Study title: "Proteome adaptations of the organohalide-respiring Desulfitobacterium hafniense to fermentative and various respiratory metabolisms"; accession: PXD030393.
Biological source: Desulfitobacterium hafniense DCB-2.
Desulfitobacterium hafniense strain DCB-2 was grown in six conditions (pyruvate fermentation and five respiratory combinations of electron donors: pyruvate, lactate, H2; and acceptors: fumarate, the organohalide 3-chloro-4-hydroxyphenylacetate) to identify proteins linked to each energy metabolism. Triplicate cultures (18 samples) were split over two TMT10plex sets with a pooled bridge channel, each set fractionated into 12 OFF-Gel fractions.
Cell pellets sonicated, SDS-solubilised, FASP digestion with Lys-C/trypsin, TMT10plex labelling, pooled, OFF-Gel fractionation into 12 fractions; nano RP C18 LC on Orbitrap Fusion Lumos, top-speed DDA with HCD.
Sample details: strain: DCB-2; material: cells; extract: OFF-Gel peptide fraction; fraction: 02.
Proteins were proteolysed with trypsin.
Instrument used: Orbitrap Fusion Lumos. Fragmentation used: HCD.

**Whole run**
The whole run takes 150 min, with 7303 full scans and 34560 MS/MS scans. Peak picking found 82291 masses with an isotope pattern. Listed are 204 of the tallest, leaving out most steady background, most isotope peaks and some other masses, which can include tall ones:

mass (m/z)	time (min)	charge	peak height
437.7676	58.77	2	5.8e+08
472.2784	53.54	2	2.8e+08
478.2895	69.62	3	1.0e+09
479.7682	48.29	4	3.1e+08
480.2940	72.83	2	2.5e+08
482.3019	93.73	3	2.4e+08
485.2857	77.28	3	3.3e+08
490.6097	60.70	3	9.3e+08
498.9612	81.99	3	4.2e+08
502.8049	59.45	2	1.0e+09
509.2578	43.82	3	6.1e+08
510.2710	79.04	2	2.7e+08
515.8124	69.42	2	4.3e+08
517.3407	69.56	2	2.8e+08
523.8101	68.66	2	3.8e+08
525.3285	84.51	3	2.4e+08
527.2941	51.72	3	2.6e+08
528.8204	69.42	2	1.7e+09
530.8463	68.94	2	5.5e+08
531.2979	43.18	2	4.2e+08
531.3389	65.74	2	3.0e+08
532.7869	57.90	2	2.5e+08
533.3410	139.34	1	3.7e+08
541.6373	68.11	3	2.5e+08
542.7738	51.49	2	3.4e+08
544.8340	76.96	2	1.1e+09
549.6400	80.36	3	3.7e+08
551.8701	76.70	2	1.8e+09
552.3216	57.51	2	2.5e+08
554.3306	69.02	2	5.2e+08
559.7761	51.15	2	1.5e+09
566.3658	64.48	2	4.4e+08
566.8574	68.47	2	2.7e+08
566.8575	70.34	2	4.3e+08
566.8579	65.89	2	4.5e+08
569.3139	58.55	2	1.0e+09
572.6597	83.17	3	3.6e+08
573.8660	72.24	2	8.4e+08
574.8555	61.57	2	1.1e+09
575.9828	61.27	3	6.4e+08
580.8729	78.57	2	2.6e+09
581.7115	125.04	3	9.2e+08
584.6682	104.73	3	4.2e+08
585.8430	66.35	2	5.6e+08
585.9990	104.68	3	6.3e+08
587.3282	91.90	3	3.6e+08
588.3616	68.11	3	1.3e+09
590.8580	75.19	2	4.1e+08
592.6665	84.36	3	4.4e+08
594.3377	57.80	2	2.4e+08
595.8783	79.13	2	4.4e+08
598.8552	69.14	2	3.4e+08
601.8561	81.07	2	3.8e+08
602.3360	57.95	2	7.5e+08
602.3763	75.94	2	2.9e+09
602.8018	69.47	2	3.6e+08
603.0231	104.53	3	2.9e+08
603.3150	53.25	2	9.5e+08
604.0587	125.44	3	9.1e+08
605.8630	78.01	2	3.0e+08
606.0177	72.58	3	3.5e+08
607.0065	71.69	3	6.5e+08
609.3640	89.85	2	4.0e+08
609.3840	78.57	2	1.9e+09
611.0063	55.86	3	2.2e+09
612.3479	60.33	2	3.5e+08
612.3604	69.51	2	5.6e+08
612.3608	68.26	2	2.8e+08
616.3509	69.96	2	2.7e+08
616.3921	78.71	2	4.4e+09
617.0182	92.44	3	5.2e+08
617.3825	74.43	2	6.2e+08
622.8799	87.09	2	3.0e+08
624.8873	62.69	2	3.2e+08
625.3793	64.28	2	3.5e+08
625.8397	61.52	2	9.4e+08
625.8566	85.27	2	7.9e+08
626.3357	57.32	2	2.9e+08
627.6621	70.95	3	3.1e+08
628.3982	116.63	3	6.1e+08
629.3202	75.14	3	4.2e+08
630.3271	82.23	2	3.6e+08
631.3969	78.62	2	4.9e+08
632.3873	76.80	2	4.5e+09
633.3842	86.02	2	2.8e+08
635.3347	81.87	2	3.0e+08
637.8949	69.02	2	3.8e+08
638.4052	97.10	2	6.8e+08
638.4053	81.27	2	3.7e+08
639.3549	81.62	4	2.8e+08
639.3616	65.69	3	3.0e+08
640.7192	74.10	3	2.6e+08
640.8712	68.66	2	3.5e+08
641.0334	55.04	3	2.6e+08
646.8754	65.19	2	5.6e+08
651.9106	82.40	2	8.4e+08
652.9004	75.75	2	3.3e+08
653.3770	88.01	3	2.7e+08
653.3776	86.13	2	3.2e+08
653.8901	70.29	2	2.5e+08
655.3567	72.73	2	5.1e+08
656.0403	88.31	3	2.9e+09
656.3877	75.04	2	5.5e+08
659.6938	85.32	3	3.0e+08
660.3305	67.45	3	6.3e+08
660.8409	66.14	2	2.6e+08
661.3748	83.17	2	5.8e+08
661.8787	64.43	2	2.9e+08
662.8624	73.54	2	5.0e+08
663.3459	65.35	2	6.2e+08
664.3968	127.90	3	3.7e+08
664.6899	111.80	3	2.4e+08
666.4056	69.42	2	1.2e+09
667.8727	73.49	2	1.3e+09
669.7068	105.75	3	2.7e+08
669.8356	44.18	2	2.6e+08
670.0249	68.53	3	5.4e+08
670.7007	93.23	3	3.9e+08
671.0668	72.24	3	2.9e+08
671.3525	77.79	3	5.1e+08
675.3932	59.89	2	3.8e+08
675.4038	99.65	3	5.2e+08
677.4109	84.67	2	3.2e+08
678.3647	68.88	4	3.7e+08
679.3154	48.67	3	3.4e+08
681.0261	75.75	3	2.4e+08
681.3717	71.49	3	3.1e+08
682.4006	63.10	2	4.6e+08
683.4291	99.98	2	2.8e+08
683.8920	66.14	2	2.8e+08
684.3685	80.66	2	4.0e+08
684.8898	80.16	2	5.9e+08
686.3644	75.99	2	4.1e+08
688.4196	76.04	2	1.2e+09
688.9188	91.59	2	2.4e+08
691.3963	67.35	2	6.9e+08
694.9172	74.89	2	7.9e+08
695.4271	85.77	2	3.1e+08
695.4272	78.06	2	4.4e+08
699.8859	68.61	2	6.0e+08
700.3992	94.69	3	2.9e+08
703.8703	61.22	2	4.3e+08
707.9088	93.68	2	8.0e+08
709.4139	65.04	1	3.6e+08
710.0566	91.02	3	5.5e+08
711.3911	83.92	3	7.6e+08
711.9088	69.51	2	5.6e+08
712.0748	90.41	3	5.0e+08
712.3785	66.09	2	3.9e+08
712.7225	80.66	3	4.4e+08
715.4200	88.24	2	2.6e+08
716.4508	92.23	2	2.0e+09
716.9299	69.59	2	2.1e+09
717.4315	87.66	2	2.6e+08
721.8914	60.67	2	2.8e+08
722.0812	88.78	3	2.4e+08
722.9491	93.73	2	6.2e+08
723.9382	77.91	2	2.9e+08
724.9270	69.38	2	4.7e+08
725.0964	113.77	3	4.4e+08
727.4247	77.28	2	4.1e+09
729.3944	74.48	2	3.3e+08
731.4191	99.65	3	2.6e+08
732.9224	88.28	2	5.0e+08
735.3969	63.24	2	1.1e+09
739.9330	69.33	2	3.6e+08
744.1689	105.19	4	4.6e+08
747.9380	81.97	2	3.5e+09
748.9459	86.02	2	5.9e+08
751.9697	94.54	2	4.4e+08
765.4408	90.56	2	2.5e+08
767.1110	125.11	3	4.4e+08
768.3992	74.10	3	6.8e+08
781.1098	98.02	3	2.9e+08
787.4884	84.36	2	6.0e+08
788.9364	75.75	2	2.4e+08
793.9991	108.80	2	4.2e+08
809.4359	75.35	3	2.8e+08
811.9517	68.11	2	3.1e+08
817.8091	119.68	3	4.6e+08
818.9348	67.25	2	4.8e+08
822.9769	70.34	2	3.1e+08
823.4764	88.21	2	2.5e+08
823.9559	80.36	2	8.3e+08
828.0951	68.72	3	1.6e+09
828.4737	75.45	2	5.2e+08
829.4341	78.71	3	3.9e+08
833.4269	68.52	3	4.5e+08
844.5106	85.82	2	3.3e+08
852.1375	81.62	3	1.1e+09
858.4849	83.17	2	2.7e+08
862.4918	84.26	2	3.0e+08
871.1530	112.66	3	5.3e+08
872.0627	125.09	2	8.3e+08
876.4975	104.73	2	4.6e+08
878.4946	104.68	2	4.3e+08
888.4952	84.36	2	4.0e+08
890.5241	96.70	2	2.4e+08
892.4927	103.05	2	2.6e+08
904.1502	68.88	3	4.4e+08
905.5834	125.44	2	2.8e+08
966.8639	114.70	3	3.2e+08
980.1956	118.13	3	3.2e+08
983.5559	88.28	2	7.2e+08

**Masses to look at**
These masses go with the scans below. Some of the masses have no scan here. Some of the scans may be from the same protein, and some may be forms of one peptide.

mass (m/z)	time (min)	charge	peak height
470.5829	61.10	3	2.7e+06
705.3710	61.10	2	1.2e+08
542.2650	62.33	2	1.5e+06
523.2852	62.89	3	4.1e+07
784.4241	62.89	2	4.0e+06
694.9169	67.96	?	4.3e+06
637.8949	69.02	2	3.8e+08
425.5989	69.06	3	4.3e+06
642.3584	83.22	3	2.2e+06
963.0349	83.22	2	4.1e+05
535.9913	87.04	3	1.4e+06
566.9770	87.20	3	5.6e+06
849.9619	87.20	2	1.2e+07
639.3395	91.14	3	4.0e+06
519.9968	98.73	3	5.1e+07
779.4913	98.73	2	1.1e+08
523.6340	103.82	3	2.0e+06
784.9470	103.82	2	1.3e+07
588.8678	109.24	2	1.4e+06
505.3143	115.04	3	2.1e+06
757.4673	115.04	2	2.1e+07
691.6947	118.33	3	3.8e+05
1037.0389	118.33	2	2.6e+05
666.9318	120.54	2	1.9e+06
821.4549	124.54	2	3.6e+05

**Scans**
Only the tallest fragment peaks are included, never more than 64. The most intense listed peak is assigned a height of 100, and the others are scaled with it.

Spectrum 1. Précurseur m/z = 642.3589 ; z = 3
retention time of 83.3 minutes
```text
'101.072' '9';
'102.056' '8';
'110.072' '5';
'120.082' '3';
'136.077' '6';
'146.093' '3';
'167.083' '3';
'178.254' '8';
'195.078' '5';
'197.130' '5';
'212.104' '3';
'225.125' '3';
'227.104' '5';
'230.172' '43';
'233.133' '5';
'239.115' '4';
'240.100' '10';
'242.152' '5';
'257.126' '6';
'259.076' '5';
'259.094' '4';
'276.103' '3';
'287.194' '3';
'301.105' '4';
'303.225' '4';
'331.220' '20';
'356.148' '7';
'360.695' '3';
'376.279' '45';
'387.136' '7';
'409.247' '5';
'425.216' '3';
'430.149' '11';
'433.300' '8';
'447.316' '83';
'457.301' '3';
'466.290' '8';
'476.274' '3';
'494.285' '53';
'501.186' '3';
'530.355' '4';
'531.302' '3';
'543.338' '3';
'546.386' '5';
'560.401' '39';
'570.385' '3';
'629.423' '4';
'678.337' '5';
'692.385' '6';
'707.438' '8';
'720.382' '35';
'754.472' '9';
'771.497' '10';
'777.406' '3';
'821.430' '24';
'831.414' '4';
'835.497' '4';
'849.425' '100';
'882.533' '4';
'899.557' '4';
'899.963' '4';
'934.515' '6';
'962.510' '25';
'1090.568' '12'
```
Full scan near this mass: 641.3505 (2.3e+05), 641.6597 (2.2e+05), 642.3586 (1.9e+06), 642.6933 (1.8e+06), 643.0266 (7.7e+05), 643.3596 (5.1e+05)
Possible sequences:
  [TMT6plex]-TYPEEIQQM[Oxidation]IAK[TMT6plex] - confident, 99%
Annotation: b5 849.425; y2 447.316; b2 494.285; y1 376.279; intact tag 230.172; y3 560.401; b4 720.382; b6 962.510; a5 821.430; b1 331.220; b7 1090.568; y5-CH4SO 771.497; imm. Q 101.072; y4 707.438; a2 466.290; imm. E 102.056; int(PEE) 356.148; a4 692.385; a6 934.515; int(QQ) 257.126; imm. Y 136.077; int(IQ) 242.152; int(PE) 227.104; y5 835.497; a1 303.225; int(EE) 259.094; b5-H2O 831.414; y6-CH4SO 899.557; b2-H2O 476.274; int(QM[Oxidation]) 276.103

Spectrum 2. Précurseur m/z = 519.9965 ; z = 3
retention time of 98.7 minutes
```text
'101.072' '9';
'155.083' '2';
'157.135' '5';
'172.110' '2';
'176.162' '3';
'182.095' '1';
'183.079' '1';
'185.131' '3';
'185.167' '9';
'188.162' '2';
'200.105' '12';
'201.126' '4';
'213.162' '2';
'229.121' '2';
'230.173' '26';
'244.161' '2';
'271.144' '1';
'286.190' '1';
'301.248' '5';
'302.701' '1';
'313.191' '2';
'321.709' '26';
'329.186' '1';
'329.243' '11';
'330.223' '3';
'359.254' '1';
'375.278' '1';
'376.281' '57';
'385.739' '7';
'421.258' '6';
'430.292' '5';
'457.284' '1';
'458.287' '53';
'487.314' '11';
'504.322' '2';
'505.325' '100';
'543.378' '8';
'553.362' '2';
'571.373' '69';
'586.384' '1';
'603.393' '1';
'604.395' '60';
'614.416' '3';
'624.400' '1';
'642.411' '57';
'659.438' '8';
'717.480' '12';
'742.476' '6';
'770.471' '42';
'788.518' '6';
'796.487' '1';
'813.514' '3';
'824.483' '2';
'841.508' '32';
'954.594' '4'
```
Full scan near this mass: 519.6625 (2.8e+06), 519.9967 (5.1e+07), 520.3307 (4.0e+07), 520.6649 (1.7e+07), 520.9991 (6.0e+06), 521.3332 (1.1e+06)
Possible sequences:
  [TMT6plex]-VEIAQALVEK[TMT6plex] - confident, 99%
Annotation: y2 505.325; b3 571.373; y3 604.395; y1 376.281; b4 642.411; b2 458.287; b5 770.471; b6 841.508; intact tag 230.173; int(AQ) 200.105; y4 717.480; y2-H2O 487.314; b1 329.243; imm. Q 101.072; int(LV-CO) 185.167; a3 543.378; a5 742.476; y5 788.518; int(IA-CO) 157.135; a1 301.248; a2 430.292; int(VE-CO) 201.126; b7 954.594; int(IA) 185.131; a4 614.416; a6 813.514; int(VE) 229.121; int(LV) 213.162; y2-H2O++ 244.161; int(AQ-CO) 172.110; int(IAQ) 313.191; b3-H2O 553.362; b6-NH3 824.483; y3++ 302.701; b4-H2O 624.400; y3-H2O 586.384; y1-NH3 359.254; int(AQA) 271.144

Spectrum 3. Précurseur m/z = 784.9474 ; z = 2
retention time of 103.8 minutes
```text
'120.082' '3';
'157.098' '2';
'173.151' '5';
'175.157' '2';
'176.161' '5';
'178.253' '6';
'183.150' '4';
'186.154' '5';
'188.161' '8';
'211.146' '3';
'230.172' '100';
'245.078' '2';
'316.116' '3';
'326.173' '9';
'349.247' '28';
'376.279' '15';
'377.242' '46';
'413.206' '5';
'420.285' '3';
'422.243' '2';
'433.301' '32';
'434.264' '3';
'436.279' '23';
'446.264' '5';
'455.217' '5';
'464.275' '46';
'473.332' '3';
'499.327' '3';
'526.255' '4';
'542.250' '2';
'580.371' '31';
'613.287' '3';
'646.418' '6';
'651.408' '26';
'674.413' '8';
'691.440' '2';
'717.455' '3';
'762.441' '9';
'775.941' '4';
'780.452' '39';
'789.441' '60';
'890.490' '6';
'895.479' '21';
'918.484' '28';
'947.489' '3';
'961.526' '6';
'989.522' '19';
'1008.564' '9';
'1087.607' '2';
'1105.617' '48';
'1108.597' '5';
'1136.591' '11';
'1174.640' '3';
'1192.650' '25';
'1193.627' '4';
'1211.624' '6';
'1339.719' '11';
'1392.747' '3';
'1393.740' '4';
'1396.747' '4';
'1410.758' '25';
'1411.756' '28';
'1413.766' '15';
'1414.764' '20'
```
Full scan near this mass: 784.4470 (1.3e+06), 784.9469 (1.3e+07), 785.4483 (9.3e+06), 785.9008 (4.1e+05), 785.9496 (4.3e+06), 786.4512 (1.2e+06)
Possible sequences:
  [TMT6plex]-FSPLDEAFGK[TMT6plex] - confident, 99%
Annotation: intact tag 230.172; b5 789.441; y8 1105.617; b1 377.242; b2 464.275; y5 780.452; y2 433.301; y3 580.371; a1 349.247; b6 918.484; y4 651.408; y9 1192.650; a2 436.279; y6 895.479; b7 989.522; y1 376.279; b8 1136.591; int(PLD) 326.173; y7 1008.564; y5-H2O 762.441; b4 674.413; a4 646.418; a6 890.490; a7 961.526; int(PLDE) 455.217; b2-H2O 446.264; a8 1108.597; int(SPLD) 413.206; prec-H2O++ 775.941; int(PL-CO) 183.150; int(PLDEA) 526.255; imm. F 120.082; int(PL) 211.146; int(DEA) 316.116; y9-H2O 1174.640; y8-H2O 1087.607; int(DE) 245.078

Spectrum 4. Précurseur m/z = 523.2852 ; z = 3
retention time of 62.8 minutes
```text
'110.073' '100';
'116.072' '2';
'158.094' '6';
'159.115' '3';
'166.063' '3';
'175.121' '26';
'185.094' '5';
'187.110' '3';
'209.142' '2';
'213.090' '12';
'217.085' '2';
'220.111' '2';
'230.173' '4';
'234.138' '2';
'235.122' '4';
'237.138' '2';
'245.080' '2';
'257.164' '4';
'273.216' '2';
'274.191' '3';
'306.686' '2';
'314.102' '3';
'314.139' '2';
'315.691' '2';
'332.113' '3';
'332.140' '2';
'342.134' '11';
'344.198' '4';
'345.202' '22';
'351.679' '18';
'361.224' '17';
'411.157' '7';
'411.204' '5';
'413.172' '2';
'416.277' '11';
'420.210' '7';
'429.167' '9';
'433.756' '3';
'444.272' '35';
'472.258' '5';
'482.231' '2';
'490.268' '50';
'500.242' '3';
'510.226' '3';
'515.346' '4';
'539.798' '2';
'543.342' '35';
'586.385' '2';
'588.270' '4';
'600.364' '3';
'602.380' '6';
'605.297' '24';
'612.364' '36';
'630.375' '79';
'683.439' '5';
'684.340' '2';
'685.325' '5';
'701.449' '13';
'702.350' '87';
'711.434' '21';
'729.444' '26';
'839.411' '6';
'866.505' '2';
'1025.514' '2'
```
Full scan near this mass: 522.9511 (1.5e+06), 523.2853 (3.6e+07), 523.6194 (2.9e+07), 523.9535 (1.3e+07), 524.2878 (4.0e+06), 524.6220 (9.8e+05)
Possible sequences:
  [TMT6plex]-DVVSVHPDESVR - confident, 99%
Annotation: imm. H 110.073; y6 702.350; b4 630.375; y4 490.268; b4-H2O 612.364; b2 444.272; b3 543.342; b5 729.444; y1 175.121; y5 605.297; b1 345.202; b5-H2O 711.434; y6++ 351.679; y3 361.224; a5 701.449; int(PD) 213.090; int(PDE) 342.134; a2 416.277; int(PDES) 429.167; y7++ 420.210; a4 602.380; y1-NH3 158.094; y7 839.411; int(PD-CO) 185.094; y7-H2O++ 411.204; y4-H2O 472.258; y6-NH3 685.325; a3 515.346; intact tag 230.173; y2-NH3 257.164; int(HP) 235.122; y5-NH3 588.270; y3-NH3 344.198; y2 274.191; b6++ 433.756; int(DES) 332.113; int(VS-CO) 159.115; int(DES-H2O) 314.102; int(VS) 187.110; b6 866.505; y9 1025.514; int(DE) 245.080; int(VH) 237.138; y6-H2O 684.340; b8++ 539.798; int(ES) 217.085; int(VH-CO) 209.142

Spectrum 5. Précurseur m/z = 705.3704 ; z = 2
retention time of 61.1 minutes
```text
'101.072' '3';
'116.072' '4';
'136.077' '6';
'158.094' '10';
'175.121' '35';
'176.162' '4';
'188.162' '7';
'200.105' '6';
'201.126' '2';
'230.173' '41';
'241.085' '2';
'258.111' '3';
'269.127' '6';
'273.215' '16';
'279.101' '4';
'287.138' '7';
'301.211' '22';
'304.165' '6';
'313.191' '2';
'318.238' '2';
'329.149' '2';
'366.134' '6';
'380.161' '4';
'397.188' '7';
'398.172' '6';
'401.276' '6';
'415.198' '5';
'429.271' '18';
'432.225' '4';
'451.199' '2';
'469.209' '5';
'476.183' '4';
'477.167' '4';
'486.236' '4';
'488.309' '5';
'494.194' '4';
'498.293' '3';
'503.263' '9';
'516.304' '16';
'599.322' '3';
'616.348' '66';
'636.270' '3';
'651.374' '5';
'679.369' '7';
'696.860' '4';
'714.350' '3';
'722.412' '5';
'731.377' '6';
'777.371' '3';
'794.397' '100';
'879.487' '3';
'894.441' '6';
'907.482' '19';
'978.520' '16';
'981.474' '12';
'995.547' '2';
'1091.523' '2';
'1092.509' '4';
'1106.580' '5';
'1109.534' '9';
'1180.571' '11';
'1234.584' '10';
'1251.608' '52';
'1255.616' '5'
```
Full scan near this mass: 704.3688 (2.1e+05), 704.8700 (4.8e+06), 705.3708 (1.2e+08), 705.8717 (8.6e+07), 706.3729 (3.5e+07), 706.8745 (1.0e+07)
Possible sequences:
  [TMT6plex]-AQSYDIAQER - confident, 99%
Annotation: b5 794.397; y5 616.348; intact tag 230.173; y1 175.121; b1 301.211; b6 907.482; b2 429.271; b7 978.520; a1 273.215; b3 516.304; y8 981.474; y1-NH3 158.094; y4 503.263; y9 1109.534; b4 679.369; y2-NH3 287.138; imm. Y 136.077; int(SYD) 366.134; int(AQ) 200.105; a2 401.276; y6 731.377; y2 304.165; y7 894.441; a4 651.374; y3-NH3 415.198; b8 1106.580; a3 488.309; y9-NH3 1092.509; y4-NH3 486.236; prec-NH3++ 696.860; int(QSYD) 494.194; int(YD) 279.101; y3 432.225; a6 879.487; imm. Q 101.072; y5-NH3 599.322; int(QE) 258.111; y6-NH3 714.350; b5-NH3 777.371; b3-H2O 498.293; y9-H2O 1091.523; int(AQE) 329.149; int(IAQ) 313.191

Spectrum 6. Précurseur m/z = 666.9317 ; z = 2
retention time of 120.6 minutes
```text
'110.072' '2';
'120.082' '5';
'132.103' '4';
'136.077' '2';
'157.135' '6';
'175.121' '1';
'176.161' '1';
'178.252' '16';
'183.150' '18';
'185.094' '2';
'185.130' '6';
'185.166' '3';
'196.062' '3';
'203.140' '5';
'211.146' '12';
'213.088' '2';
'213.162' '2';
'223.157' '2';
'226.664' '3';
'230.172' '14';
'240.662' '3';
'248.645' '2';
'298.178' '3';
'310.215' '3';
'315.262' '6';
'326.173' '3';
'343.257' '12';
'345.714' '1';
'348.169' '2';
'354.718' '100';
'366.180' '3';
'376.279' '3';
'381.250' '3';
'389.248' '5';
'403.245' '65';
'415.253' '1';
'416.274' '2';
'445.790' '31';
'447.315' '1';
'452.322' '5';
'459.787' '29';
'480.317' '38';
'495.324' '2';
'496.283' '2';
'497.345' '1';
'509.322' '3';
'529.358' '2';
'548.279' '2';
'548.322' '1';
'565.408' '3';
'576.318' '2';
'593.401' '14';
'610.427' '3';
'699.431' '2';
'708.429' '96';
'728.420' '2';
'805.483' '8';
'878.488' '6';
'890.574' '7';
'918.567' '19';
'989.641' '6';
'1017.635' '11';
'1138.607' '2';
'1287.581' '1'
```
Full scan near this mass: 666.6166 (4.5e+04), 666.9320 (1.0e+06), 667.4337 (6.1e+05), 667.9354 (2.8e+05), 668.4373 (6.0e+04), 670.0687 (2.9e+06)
Possible sequences:
  [TMT6plex]-IHIDPLVIAL - likely, 80%
  [TMT6plex]-IHLDPLVLAL - unlikely, 15%
The I/L forms fit the peaks equally well.
Annotation, assuming the first: b4 708.429; b5++ 403.245; b2 480.317; b6++ 459.787; b6 918.567; int(PL-CO) 183.150; b3 593.401; intact tag 230.172; int(PL) 211.146; b1 343.257; b7 1017.635; b5 805.483; a6 890.574; a1 315.262; a7 989.641; y2-H2O 185.130; a2 452.322; y2 203.140; y1 132.103; int(LV-CO) 185.166; int(HID) 366.180; b7++ 509.322; int(IDP) 326.173; a3 565.408; int(PLV) 310.215; imm. H 110.072; int(DP-CO) 185.094; int(DP) 213.088; int(LV) 213.162

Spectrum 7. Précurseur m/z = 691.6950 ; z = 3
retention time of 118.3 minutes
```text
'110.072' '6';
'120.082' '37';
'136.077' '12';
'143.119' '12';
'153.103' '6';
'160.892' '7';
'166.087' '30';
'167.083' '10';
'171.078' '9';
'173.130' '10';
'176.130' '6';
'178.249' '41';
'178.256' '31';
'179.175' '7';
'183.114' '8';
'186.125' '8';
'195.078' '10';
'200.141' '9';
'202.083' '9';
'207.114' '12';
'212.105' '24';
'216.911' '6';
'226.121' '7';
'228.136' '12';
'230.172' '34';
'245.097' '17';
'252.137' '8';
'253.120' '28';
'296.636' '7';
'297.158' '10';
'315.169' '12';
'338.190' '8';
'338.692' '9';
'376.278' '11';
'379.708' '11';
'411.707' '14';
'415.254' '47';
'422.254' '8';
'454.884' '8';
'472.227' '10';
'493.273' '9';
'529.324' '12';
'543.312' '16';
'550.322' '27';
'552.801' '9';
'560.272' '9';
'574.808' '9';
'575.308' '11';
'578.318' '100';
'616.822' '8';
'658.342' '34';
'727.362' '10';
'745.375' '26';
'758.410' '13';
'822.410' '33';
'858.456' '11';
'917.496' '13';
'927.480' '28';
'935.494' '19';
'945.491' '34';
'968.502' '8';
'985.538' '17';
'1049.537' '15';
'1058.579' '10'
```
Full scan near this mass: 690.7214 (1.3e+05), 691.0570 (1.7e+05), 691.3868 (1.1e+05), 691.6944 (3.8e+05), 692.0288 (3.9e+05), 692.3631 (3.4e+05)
Possible sequences:
  [TMT6plex]-ANYPM[Oxidation]INVTSGLSNISF - probable, 85%
Annotation: b3 578.318; b2 415.254; imm. F 120.082; intact tag 230.172; b4-NH3 658.342; b5 822.410; y1 166.087; y2 253.120; a3 550.322; b6 935.494; b7-CH4SO 985.538; b7 1049.537; b5-CH4SO 758.410; int(NVT) 315.169; imm. Y 136.077; int(PM[Oxidation]IN) 472.227; int(NVT-H2O) 297.158

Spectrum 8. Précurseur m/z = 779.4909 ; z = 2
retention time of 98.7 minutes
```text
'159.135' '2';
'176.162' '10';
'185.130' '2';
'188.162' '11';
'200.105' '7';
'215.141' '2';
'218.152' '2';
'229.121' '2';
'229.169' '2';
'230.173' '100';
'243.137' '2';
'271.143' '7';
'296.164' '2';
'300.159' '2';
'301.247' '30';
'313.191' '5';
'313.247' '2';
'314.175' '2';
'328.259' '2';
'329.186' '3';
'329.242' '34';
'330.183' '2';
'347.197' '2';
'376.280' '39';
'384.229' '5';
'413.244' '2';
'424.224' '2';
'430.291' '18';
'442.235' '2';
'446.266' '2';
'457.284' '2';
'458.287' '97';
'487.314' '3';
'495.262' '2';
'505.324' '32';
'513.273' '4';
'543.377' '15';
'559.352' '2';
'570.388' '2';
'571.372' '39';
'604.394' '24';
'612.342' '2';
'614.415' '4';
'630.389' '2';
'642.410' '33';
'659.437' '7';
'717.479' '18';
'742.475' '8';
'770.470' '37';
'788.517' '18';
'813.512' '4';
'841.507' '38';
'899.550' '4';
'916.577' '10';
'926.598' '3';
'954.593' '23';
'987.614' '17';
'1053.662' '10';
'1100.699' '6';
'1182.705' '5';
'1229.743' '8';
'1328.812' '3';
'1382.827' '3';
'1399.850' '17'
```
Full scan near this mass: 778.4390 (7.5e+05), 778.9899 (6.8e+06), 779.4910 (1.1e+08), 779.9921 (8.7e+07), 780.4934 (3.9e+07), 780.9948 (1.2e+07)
The same neutral mass as scan 2, at another charge and at about the same time. Recurring here: that scan's b5, b6, b7, y1, y2, y3, y4 and y5.
Possible sequences:
  [TMT6plex]-VEIAQALVEK[TMT6plex] - confident, 99%
Annotation: intact tag 230.173; b2 458.287; y1 376.280; b3 571.372; b6 841.507; b5 770.470; b1 329.242; b4 642.410; y2 505.324; a1 301.247; y3 604.394; b7 954.593; a2 430.291; y5 788.517; y4 717.479; y7 987.614; a3 543.377; b8 1053.662; y6 916.577; a5 742.475; y9 1229.743; int(AQ) 200.105; int(AQA) 271.143; y8 1100.699; int(IAQ) 313.191; b9 1182.705; int(IAQA) 384.229; a4 614.415; y6-NH3 899.550; a6 813.512; y2-H2O 487.314; a7 926.598; int(EI-CO) 215.141; int(IA) 185.130; int(EIA-H2O) 296.164; int(EIAQ) 442.235; int(EI) 243.137; int(ALVE) 413.244; int(VE) 229.121; int(EIA) 314.175

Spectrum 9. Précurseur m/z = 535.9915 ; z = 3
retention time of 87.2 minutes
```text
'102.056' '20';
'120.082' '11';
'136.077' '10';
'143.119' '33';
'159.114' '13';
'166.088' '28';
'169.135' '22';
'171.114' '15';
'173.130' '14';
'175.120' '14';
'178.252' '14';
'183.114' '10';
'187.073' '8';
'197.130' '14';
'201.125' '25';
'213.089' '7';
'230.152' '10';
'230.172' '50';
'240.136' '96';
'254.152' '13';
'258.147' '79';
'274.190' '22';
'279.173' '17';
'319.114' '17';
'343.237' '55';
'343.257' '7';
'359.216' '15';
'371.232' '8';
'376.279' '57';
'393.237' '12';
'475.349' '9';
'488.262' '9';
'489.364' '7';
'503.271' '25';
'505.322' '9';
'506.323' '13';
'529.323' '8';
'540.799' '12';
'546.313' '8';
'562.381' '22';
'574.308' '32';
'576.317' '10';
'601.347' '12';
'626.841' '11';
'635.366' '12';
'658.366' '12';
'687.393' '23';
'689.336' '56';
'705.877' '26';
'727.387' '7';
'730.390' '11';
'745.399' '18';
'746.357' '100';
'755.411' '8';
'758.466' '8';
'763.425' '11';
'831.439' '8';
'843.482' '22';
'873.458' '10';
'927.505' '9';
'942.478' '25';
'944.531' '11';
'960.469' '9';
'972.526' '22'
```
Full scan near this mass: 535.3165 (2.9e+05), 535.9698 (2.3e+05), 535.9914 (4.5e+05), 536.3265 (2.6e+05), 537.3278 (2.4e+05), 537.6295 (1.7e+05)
Possible sequences:
  [TMT6plex]-EIGESLSVSVK[TMT6plex] - probable, 90%
Annotation: y1 376.279; intact tag 230.172; y3 562.381; imm. E 102.056; b5 745.399; b1 359.216; b4 658.366; y2 475.349; b7-H2O 927.505; b3 529.323; b5-H2O 727.387

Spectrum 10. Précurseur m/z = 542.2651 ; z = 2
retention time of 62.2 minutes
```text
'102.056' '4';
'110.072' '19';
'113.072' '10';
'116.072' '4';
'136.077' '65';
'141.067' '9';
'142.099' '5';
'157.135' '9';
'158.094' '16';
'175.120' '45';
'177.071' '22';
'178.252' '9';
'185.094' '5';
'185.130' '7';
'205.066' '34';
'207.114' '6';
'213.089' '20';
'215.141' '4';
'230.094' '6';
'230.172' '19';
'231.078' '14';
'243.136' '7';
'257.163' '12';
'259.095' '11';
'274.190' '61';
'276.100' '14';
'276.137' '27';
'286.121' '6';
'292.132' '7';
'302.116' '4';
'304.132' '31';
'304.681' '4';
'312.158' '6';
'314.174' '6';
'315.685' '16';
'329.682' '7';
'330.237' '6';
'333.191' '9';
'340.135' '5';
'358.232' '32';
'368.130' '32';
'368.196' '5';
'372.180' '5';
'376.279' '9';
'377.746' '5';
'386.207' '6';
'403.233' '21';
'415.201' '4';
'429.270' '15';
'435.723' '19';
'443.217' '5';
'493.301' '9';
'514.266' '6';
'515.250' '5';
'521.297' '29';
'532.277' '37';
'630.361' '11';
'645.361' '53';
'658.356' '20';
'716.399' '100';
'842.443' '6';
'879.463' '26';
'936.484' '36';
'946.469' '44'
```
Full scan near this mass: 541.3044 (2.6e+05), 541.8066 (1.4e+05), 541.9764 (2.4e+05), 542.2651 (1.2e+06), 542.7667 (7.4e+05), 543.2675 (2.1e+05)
Possible sequences:
  M[Oxidation]GYALEEVR - confident, 99%
Annotation: y6 716.399; imm. Y 136.077; y2 274.190; y5 645.361; y1 175.120; y4 532.277; y8 936.484; b2 205.066; b3 368.130; b3-CH4SO 304.132; y7 879.463; a2 177.071; y3 403.233; y1-NH3 158.094; y2-NH3 257.163; int(EE) 259.095; b2-CH4SO 141.067; int(AL-CO) 157.135; int(LE) 243.136; int(AL) 185.130; int(GYA) 292.132; y3-NH3 386.207; y4-H2O 514.266; int(ALE) 314.174; int(ALEE) 443.217; a3 340.135; int(LEE) 372.180; y4-NH3 515.250; imm. E 102.056; int(LE-CO) 215.141

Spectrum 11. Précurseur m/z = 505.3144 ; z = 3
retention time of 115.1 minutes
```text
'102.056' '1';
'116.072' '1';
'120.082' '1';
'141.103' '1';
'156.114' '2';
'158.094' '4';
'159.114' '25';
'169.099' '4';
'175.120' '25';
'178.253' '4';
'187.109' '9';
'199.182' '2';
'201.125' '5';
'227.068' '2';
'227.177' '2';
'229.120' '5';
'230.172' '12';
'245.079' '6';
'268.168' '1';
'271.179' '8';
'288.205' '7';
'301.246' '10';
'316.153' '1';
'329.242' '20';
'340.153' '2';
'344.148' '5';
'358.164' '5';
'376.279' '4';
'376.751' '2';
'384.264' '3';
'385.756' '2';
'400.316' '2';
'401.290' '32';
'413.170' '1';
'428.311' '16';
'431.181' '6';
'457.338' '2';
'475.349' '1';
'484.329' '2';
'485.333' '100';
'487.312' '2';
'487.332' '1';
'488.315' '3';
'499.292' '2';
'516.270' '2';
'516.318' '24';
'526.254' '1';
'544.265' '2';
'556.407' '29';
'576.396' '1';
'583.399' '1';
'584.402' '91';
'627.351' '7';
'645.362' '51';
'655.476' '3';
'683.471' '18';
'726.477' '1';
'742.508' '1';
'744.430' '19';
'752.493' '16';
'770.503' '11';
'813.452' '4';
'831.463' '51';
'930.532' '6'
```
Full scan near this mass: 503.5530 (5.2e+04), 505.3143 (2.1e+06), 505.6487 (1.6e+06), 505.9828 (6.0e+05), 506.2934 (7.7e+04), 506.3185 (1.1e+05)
Possible sequences:
  [TMT6plex]-VVGVVSVEDLLR - confident, 99%
Annotation: b3 485.333; b4 584.402; y5 645.362; y7 831.463; y3 401.290; a4 556.407; int(VS-CO) 159.114; y1 175.120; y4 516.318; b1 329.242; y6 744.430; b5 683.471; b6-H2O 752.493; b2 428.311; intact tag 230.172; b6 770.503; a1 301.246; int(VS) 187.109; y2-NH3 271.179; y2 288.205; y5-H2O 627.351; y8 930.532; int(ED) 245.079; int(SVED) 431.181; int(EDL) 358.164; int(VE) 229.120; int(VED) 344.148; int(VE-CO) 201.125; y1-NH3 158.094; int(VS-H2O) 169.099; y7-H2O 813.452; a5 655.476; y3-NH3 384.264; a2 400.316; int(LL-CO) 199.182; y4-NH3 499.292; a3 457.338; int(LL) 227.177; int(ED-H2O) 227.068; int(EDL-H2O) 340.153; int(SVE) 316.153; a6 742.508; imm. E 102.056

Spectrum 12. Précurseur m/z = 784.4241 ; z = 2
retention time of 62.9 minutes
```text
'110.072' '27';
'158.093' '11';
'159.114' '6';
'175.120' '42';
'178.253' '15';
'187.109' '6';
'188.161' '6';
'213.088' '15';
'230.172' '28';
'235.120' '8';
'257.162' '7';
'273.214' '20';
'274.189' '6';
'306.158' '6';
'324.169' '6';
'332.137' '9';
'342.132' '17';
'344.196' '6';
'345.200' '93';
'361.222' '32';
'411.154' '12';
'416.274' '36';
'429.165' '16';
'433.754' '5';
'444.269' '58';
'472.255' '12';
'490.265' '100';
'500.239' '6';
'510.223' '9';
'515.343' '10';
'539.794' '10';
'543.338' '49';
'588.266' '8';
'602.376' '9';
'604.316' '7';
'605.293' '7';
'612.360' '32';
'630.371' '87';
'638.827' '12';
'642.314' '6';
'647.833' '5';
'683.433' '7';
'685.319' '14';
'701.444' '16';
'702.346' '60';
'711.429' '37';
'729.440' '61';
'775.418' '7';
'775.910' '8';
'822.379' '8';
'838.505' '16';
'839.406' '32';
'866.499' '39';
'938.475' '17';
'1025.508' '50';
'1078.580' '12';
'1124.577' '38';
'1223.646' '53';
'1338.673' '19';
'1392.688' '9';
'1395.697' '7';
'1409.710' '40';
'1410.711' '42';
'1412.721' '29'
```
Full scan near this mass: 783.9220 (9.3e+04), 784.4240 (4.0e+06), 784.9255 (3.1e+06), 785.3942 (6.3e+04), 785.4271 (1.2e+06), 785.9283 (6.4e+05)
Same neutral mass as scan 4, at another charge and at about the same time. Shared peaks include scan 4's y1, y2, y3, y4, y5, y6, y7 and y9.
Possible sequences:
  [TMT6plex]-DVVSVHPDESVR - confident, 99%
Annotation: y4 490.265; b1 345.200; b4 630.371; b5 729.440; y6 702.346; b2 444.269; y11 1223.646; y9 1025.508; b3 543.338; y1 175.120; b6 866.499; y10 1124.577; b5-H2O 711.429; a2 416.274; b4-H2O 612.360; y3 361.222; y7 839.406; intact tag 230.172; imm. H 110.072; y8 938.475; int(PDE) 342.132; a5 701.444; a6 838.505; int(PDES) 429.165; int(PD) 213.088; y6-NH3 685.319; b10-H2O++ 638.827; b8 1078.580; y4-H2O 472.255; y1-NH3 158.093; a3 515.343; b8++ 539.794; a4 602.376; y7-NH3 822.379; int(HP) 235.120; prec-NH3++ 775.910; y5-NH3 588.266; b9++ 604.316; y5 605.293; y2-NH3 257.162; prec-H2O++ 775.418; int(SVH) 324.169; y3-NH3 344.196; int(SVH-H2O) 306.158; y2 274.189; int(VS-CO) 159.114; int(VS) 187.109; b10++ 647.833; b6++ 433.754

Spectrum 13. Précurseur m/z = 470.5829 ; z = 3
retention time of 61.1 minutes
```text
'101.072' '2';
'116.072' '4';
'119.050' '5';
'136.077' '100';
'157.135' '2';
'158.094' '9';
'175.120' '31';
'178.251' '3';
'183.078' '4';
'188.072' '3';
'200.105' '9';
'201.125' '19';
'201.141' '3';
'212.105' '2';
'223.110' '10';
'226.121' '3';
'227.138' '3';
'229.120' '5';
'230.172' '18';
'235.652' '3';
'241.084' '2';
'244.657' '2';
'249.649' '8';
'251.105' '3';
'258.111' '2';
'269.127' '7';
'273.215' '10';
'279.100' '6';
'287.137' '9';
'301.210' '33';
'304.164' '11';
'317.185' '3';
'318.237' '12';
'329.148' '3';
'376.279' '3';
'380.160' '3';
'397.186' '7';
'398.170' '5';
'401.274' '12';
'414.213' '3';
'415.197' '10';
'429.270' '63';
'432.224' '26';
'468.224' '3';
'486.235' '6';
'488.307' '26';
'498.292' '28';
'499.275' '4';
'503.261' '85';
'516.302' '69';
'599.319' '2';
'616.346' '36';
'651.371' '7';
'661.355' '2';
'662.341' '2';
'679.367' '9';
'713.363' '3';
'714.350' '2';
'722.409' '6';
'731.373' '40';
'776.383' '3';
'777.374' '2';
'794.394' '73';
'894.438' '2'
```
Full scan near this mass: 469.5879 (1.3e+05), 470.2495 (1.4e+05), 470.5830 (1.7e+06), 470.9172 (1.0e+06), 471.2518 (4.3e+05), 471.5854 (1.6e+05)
The same neutral mass as scan 5, in a different charge state and at about the same time. Shared peaks include that scan's b5, y1, y2, y3, y4, y5, y6 and y7.
Possible sequences:
  [TMT6plex]-AQSYDIAQER - confident, 99%
Annotation: imm. Y 136.077; y4 503.261; b5 794.394; b3 516.302; b2 429.270; y6 731.373; y5 616.346; b1 301.210; y1 175.120; b3-H2O 498.292; y3 432.224; a3 488.307; int(DI-CO) 201.125; intact tag 230.172; a2 401.274; y2 304.164; y3-NH3 415.197; a1 273.215; int(SY-CO) 223.110; y1-NH3 158.094; y2-NH3 287.137; int(AQ) 200.105; b4 679.367; a4 651.371; y4-NH3 486.235; int(YD) 279.100; int(DI) 229.120; b3-NH3 499.275; int(AQE) 329.148; int(SY) 251.105; y3-H2O 414.213; y6-H2O 713.363; b5-H2O 776.383; imm. Q 101.072; b5-NH3 777.374; y7 894.438; int(QE) 258.111; b4-NH3 662.341; y6-NH3 714.350; b4-H2O 661.355; y5-NH3 599.319

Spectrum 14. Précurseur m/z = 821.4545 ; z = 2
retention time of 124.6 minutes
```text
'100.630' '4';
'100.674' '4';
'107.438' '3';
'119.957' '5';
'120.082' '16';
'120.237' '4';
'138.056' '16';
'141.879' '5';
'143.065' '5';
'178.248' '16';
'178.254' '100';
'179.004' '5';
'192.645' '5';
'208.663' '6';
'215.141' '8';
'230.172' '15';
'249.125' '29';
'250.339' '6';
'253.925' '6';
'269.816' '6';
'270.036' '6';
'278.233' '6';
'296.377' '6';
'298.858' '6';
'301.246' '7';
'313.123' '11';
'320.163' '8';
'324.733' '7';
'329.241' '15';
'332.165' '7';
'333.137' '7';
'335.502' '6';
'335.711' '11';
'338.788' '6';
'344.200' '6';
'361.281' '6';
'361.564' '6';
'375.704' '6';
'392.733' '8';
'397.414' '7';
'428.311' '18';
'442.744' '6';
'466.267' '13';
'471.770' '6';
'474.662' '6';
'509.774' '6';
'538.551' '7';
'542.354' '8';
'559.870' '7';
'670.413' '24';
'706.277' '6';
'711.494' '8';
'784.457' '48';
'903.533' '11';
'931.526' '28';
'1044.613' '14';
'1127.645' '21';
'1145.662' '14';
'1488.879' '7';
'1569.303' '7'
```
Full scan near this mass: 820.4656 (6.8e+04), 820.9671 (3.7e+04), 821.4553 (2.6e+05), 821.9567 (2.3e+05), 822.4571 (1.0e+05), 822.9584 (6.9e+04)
Possible sequences:
  [TMT6plex]-VVNQNFLTLAM[Oxidation]F - confident, 99%
Annotation: b5 784.457; y2-CH4SO 249.125; b6 931.526; b4 670.413; b8-H2O 1127.645; b2 428.311; imm. F 120.082; intact tag 230.172; b1 329.241; b7 1044.613; b8 1145.662; a6 903.533; y2 313.123; y3-CH4SO 320.163; b3 542.354; a1 301.246; int(LAM[Oxidation]) 332.165

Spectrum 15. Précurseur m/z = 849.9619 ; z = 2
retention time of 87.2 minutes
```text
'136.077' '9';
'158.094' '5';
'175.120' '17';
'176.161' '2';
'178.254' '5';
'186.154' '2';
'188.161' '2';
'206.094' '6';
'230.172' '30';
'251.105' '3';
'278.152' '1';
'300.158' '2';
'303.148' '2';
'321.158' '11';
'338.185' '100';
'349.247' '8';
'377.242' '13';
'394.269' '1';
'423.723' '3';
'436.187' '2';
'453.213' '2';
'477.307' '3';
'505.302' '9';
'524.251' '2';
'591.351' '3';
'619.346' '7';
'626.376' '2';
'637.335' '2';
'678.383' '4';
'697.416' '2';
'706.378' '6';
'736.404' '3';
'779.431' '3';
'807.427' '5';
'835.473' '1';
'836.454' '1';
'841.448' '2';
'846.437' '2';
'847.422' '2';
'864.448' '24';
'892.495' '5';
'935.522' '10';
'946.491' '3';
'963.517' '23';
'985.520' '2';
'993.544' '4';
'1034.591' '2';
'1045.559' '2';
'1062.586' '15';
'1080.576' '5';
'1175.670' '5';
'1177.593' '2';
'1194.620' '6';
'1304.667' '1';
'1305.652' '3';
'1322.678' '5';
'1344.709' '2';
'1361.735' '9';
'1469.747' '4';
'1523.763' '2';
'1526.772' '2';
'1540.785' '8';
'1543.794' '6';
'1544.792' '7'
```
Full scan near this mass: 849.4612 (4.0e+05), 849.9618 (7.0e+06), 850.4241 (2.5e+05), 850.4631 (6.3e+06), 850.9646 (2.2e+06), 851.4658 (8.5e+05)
Possible sequences:
  [TMT6plex]-FQNSTGVVLADYR - confident, 99%
Annotation: y2 338.185; intact tag 230.172; b6 864.448; b7 963.517; y1 175.120; b8 1062.586; b1 377.242; y2-NH3 321.158; a7 935.522; b2 505.302; b11 1361.735; imm. Y 136.077; a1 349.247; b3 619.346; b4 706.378; y11 1194.620; y12 1322.678; y10 1080.576; y1-NH3 158.094; b5 807.427; b9 1175.670; y8 892.495; a4 678.383; y9 993.544; a2 477.307; a3 591.351; b7-NH3 946.491; y12-NH3 1305.652; a5 779.431; y6 736.404; y5 637.335; y3 453.213; prec-NH3++ 841.448; y3-NH3 436.187; y11-NH3 1177.593; b11-NH3 1344.709; int(LAD) 300.158; b6-H2O 846.437; b8-NH3 1045.559; a8 1034.591; y4 524.251; b6-NH3 847.422; y12-H2O 1304.667; a6 836.454; y7 835.473

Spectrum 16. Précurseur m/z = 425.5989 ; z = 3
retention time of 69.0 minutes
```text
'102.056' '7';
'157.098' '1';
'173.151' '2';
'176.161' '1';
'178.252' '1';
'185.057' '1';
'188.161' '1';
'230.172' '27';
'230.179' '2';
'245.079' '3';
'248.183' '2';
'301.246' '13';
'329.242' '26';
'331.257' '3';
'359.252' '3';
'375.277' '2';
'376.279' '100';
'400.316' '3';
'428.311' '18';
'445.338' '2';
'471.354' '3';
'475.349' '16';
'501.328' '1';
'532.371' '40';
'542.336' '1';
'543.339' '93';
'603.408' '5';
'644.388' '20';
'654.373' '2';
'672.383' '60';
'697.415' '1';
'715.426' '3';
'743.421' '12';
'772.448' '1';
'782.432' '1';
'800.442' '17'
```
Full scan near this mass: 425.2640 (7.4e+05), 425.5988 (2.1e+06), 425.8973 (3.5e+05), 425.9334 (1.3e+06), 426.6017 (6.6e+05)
Possible sequences:
  [TMT6plex]-VVDEAGVK[TMT6plex] - confident, 99%
Annotation: y1 376.279; b3 543.339; b4 672.383; y3 532.371; intact tag 230.172; b1 329.242; a4 644.388; b2 428.311; b6 800.442; y2 475.349; a1 301.246; b5 743.421; imm. E 102.056; y4 603.408; y5-NH3 715.426; int(DE) 245.079; a2 400.316; y1-NH3 359.252; b4-H2O 654.373; int(GV) 157.098; b6-H2O 782.432; a6 772.448

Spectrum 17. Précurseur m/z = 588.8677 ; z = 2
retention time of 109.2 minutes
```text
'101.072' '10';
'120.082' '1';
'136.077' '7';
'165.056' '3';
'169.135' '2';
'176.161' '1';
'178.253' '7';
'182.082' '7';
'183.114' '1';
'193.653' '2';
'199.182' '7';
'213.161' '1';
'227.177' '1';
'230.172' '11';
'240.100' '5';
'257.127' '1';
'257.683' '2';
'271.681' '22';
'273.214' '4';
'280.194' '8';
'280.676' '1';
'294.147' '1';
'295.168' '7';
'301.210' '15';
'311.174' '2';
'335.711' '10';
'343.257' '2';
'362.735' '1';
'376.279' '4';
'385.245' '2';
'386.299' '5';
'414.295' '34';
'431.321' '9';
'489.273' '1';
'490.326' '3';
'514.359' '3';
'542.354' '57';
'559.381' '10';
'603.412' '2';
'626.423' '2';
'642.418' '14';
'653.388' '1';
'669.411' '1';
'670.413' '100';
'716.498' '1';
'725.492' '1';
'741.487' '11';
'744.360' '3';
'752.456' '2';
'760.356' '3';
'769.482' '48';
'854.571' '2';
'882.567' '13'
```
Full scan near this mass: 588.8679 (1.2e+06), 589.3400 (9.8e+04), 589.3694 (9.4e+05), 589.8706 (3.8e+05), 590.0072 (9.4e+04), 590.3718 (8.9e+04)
Possible sequences:
  [TMT6plex]-AIQQVLLY - confident, 99%
Annotation: b4 670.413; b3 542.354; b5 769.482; b2 414.295; b1 301.210; a4 642.418; b6 882.567; a5 741.487; intact tag 230.172; imm. Q 101.072; y2 295.168; y1 182.082; imm. Y 136.077; int(LL-CO) 199.182; a2 386.299; a1 273.214; a3 514.359; b5-NH3 752.456; a6 854.571; int(LL) 227.177; int(QQ) 257.127; int(VL) 213.161; b4-NH3 653.388

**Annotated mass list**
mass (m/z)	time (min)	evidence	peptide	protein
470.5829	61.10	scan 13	[TMT6plex]-AQSYDIAQER	Dihydropteroate synthase DHPS (B8FW00)
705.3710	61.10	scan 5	[TMT6plex]-AQSYDIAQER	Dihydropteroate synthase DHPS (B8FW00)
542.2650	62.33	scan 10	M[Oxidation]GYALEEVR	rplJ
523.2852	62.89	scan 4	[TMT6plex]-DVVSVHPDESVR	Putative signal transduction protein with CBS domains (B8FV96)
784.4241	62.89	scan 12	[TMT6plex]-DVVSVHPDESVR	Putative signal transduction protein with CBS domains (B8FV96)
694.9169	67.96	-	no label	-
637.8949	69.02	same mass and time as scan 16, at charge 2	[TMT6plex]-VVDEAGVK[TMT6plex]	rplJ
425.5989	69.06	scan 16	[TMT6plex]-VVDEAGVK[TMT6plex]	rplJ
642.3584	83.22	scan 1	[TMT6plex]-TYPEEIQQM[Oxidation]IAK[TMT6plex]	YdjI (B8G040)
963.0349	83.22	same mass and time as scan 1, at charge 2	[TMT6plex]-TYPEEIQQM[Oxidation]IAK[TMT6plex]	YdjI (B8G040)
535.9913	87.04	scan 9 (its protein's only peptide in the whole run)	[TMT6plex]-EIGESLSVSVK[TMT6plex]	Stage 0 sporulation protein A homolog (B8G172) (rests on one peptide)
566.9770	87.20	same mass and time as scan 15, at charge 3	[TMT6plex]-FQNSTGVVLADYR	rplJ
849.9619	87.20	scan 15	[TMT6plex]-FQNSTGVVLADYR	rplJ
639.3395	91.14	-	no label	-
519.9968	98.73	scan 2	[TMT6plex]-VEIAQALVEK[TMT6plex]	Dihydropteroate synthase DHPS (B8FW00)
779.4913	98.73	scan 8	[TMT6plex]-VEIAQALVEK[TMT6plex]	Dihydropteroate synthase DHPS (B8FW00)
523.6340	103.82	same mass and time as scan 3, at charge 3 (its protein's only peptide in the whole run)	[TMT6plex]-FSPLDEAFGK[TMT6plex]	Radical sam protein, putative (B8FUS5) (rests on one peptide)
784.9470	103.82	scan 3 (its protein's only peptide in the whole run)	[TMT6plex]-FSPLDEAFGK[TMT6plex]	Radical sam protein, putative (B8FUS5) (rests on one peptide)
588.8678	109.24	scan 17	[TMT6plex]-AIQQVLLY	Dihydropteroate synthase DHPS (B8FW00)
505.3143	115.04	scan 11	[TMT6plex]-VVGVVSVEDLLR	Putative signal transduction protein with CBS domains (B8FV96)
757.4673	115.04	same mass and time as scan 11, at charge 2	[TMT6plex]-VVGVVSVEDLLR	Putative signal transduction protein with CBS domains (B8FV96)
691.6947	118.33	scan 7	[TMT6plex]-ANYPM[Oxidation]INVTSGLSNISF	Dihydropteroate synthase DHPS (B8FW00)
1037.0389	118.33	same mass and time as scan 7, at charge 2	[TMT6plex]-ANYPM[Oxidation]INVTSGLSNISF	Dihydropteroate synthase DHPS (B8FW00)
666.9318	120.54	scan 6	[TMT6plex]-IHIDPLVIAL (I or L uncertain)	Dihydropteroate synthase DHPS (B8FW00)
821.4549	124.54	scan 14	[TMT6plex]-VVNQNFLTLAM[Oxidation]F	Dihydropteroate synthase DHPS (B8FW00)

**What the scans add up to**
- Scans 2, 5, 6, 7, 8, 13, 14 and 17: 6 peptides of Dihydropteroate synthase DHPS (Dhaf_0722, B8FW00). These scans cover residues 81-88, 137-166, 185-201 and 208-219 of its 269 residues.
- Scans 4, 11 and 12: 2 peptides of Putative signal transduction protein with CBS domains (Dhaf_2578, B8FV96). These scans cover residues 75-86 and 108-119 of its 124 residues.
- Scans 10, 15 and 16: 3 peptides of Large ribosomal subunit protein uL10 (rplJ, B8G1V2). These scans cover residues 18-30, 115-122 and 159-167 of its 174 residues.